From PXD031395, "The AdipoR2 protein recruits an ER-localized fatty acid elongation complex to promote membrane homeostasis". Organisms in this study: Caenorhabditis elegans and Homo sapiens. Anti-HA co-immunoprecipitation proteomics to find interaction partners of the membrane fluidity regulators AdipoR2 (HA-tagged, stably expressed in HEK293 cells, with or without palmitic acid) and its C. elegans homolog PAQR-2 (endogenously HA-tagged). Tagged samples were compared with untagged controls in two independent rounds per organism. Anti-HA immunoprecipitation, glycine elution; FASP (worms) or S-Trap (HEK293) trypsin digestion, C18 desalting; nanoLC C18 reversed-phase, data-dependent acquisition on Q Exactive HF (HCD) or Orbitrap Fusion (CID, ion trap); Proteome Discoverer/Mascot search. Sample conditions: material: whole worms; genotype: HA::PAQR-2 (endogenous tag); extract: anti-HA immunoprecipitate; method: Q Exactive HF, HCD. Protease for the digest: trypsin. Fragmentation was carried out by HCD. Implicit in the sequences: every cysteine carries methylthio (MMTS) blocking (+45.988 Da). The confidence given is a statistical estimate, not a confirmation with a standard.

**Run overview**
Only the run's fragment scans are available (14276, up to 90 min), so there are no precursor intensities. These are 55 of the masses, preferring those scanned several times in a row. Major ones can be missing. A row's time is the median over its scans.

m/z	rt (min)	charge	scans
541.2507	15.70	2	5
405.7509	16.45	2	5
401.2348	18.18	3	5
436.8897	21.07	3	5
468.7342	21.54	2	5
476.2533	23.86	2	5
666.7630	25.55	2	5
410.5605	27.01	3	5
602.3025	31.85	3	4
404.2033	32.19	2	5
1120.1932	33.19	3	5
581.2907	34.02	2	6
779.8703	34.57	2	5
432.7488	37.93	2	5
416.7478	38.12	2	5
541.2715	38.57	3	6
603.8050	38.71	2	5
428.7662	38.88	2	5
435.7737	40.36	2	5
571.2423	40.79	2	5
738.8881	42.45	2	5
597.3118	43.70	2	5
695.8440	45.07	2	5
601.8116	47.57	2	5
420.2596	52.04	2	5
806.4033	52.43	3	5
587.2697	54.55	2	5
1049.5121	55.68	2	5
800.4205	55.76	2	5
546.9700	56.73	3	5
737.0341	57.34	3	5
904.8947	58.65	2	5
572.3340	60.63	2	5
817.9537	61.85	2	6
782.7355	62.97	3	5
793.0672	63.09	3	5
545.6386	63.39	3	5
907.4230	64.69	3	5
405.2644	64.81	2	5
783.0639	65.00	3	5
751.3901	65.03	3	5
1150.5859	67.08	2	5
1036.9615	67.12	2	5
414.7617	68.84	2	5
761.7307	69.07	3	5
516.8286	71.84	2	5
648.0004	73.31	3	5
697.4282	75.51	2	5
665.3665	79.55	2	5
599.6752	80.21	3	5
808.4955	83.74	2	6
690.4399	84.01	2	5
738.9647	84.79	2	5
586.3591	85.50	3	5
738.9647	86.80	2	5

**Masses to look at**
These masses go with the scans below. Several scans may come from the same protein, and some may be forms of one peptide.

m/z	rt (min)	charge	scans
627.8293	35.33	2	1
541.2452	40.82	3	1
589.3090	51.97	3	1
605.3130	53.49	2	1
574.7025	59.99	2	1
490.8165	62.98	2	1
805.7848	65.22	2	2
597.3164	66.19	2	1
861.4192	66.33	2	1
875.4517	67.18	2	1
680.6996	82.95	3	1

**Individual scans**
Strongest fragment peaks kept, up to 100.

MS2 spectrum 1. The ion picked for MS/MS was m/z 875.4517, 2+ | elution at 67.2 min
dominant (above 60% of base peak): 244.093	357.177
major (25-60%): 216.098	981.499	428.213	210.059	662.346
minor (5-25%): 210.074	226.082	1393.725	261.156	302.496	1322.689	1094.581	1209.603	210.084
What it could be:
* NEIALDIGYVSSNINK 0.99
Fragment ions: 261.156 [y2]; 662.346 [y6]; 981.499 [y9]; 1094.581 [y10]; 1209.603 [y11]; 1322.689 [y12]; 1393.725 [y13]; 244.093 [b2]; 357.177 [b3]; 428.213 [b4]; 226.082 [b2-H2O]; 216.098 [a2]

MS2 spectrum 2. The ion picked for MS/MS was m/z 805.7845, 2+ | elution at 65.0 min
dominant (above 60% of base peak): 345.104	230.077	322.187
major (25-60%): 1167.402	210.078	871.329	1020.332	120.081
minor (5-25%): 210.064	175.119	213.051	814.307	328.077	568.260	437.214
What it could be:
* NDDVFCGPCYEEK 0.99
Fragment ions: 568.260 [y4]; 814.307 [y6]; 871.329 [y7]; 1020.332 [y8]; 1167.402 [y9]; 230.077 [b2]; 345.104 [b3]; 213.051 [b2-NH3]; 328.077 [b3-NH3]; 120.081 [imm F]

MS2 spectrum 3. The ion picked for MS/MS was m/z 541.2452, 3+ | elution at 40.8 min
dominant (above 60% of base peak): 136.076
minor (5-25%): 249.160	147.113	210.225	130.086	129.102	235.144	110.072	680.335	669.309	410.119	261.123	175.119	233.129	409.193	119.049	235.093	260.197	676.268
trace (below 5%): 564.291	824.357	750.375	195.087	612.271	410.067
What it could be:
* YIM(ox)RDEQPYCIK with an M+1 precursor 0.90
Fragment ions: 147.113 [y1]; 260.197 [y2]; 409.193 [y3]; 669.309 [y5]; 824.357 [b6]; 129.102 [y1-H2O]; 130.086 [y1-NH3]; 249.160 [a2]; 233.129 [int. PY-CO]; 261.123 [int. PY]; 410.119 [int. PYC]; 136.076 [imm Y]

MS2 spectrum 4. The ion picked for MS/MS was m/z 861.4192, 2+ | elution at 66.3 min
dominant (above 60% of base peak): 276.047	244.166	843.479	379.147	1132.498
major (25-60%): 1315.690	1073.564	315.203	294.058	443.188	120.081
What it could be:
* CSGILETNEMAVIAPK 0.90
Fragment ions: 244.166 [y2]; 315.203 [y3]; 1073.564 [y10]; 1315.690 [y12]; 294.058 [b3]; 276.047 [b3-H2O]

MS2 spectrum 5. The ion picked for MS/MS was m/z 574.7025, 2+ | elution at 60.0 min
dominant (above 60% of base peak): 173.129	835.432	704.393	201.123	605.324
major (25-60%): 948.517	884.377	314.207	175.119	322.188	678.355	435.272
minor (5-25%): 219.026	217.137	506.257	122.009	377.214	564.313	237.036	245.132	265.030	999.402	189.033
What it could be:
* CDGCNEIFR 0.99
Fragment ions: 175.119 [y1]; 322.188 [y2]; 435.272 [y3]; 564.313 [y4]; 678.355 [y5]; 884.377 [y7]; 999.402 [y8]; 265.030 [b2]; 122.009 [a1]; 237.036 [a2]

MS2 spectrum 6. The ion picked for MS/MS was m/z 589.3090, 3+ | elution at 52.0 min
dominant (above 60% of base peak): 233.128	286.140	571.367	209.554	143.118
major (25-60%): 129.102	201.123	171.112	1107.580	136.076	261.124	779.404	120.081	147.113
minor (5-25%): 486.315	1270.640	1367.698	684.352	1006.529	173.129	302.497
What it could be:
* VADIPYTNINNEFKK 0.99
Fragment ions: 147.113 [y1]; 779.404 [y6]; 1006.529 [y8]; 1107.580 [y9]; 1270.640 [y10]; 1367.698 [y11]; 684.352 [y11²⁺]; 171.112 [b2]; 286.140 [b3]; 129.102 [y1-H2O]; 143.118 [a2]; 233.128 [int. PY-CO]; 261.124 [int. PY]; 120.081 [imm F]; 136.076 [imm Y]

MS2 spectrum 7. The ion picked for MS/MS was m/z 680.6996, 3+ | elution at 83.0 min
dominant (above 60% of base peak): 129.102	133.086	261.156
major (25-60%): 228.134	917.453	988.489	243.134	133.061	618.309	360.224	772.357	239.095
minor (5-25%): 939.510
What it could be:
* GGLVEIEAVAIAGEIEEVKN 0.90
Fragment ions: 133.061 [y1]; 261.156 [y2]; 360.224 [y3]; 618.309 [y5]; 917.453 [y8]; 988.489 [y9]; 228.134 [b3]; 939.510 [b10]; 243.134 [int. EI]

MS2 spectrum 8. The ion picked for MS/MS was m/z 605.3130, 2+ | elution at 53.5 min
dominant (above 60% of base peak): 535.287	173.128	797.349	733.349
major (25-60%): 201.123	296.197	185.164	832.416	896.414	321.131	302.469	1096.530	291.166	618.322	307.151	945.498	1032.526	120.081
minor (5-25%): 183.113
What it could be:
* ISLVDM(ox)PFGSK 0.99
Fragment ions: 291.166 [y3]; 535.287 [y5]; 797.349 [y7]; 896.414 [y8]; 1096.530 [y10]; 201.123 [b2]; 618.322 [y6-CH4SO]; 733.349 [y7-CH4SO]; 832.416 [y8-CH4SO]; 945.498 [y9-CH4SO]; 183.113 [b2-H2O]; 296.197 [b3-H2O]; 173.128 [a2]; 120.081 [imm F]

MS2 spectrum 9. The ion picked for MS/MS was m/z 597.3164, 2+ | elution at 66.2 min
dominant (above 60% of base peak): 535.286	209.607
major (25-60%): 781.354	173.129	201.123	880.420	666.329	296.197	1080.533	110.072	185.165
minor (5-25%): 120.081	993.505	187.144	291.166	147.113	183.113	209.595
Against scan 8, this peptide measures about 15.99 Da lighter. The peaks in common include scan 8's b2, y3 and y5. Moved by the same mass: that scan's y7 to 781.354, y8 to 880.420, y10 to 1080.533.
What it could be:
* ISLVDMPFGSK 0.99
Fragment ions: 147.113 [y1]; 291.166 [y3]; 535.286 [y5]; 666.329 [y6]; 781.354 [y7]; 880.420 [y8]; 993.505 [y9]; 1080.533 [y10]; 201.123 [b2]; 183.113 [b2-H2O]; 296.197 [b3-H2O]; 173.129 [a2]; 120.081 [imm F]

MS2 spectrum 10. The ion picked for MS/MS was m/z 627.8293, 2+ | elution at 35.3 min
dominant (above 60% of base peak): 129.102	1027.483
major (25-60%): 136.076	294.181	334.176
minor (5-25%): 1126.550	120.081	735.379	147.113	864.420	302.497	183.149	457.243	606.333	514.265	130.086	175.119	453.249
What it could be:
* KVYEEFVNAR 0.99
Fragment ions: 175.119 [y1]; 606.333 [y5]; 735.379 [y6]; 864.420 [y7]; 1027.483 [y8]; 1126.550 [y9]; 120.081 [imm F]; 136.076 [imm Y]

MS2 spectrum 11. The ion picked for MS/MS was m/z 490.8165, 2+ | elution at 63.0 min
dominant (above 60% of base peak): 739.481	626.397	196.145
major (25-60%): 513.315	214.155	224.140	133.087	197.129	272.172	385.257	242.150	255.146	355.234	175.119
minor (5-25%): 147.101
What it could be:
* QLLLQLPR 0.99
Fragment ions: 175.119 [y1]; 272.172 [y2]; 385.257 [y3]; 513.315 [y4]; 626.397 [y5]; 739.481 [y6]; 242.150 [b2]; 355.234 [b3]; 255.146 [y2-NH3]; 224.140 [b2-H2O]; 214.155 [a2]

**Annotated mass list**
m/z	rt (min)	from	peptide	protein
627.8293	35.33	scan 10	KVYEEFVNAR	lim-9
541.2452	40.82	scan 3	YIM(ox)RDEQPYCIK with an M+1 precursor	lim-9
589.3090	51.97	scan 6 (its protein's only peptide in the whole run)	VADIPYTNINNEFKK	faxc-1 (rests on one peptide)
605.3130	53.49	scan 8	ISLVDM(ox)PFGSK	lim-9
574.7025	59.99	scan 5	CDGCNEIFR	lim-9
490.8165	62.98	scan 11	QLLLQLPR	lim-9
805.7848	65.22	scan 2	NDDVFCGPCYEEK	lim-9
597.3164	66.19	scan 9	ISLVDMPFGSK	lim-9
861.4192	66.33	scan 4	CSGILETNEMAVIAPK	lim-9
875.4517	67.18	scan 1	NEIALDIGYVSSNINK	lim-9
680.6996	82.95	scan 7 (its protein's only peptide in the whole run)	GGLVEIEAVAIAGEIEEVKN	C23G10.2 (rests on one peptide)

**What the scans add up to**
- Scans 1, 2, 3, 4, 5, 8, 9, 10 and 11: 8 peptides of Protein espinas (lim-9, A0A0K3AQM0, Caenorhabditis elegans). These scans cover residues 369-376, 394-419, 426-441, 527-538, 581-591, 609-617 and 653-665 of its 793 residues.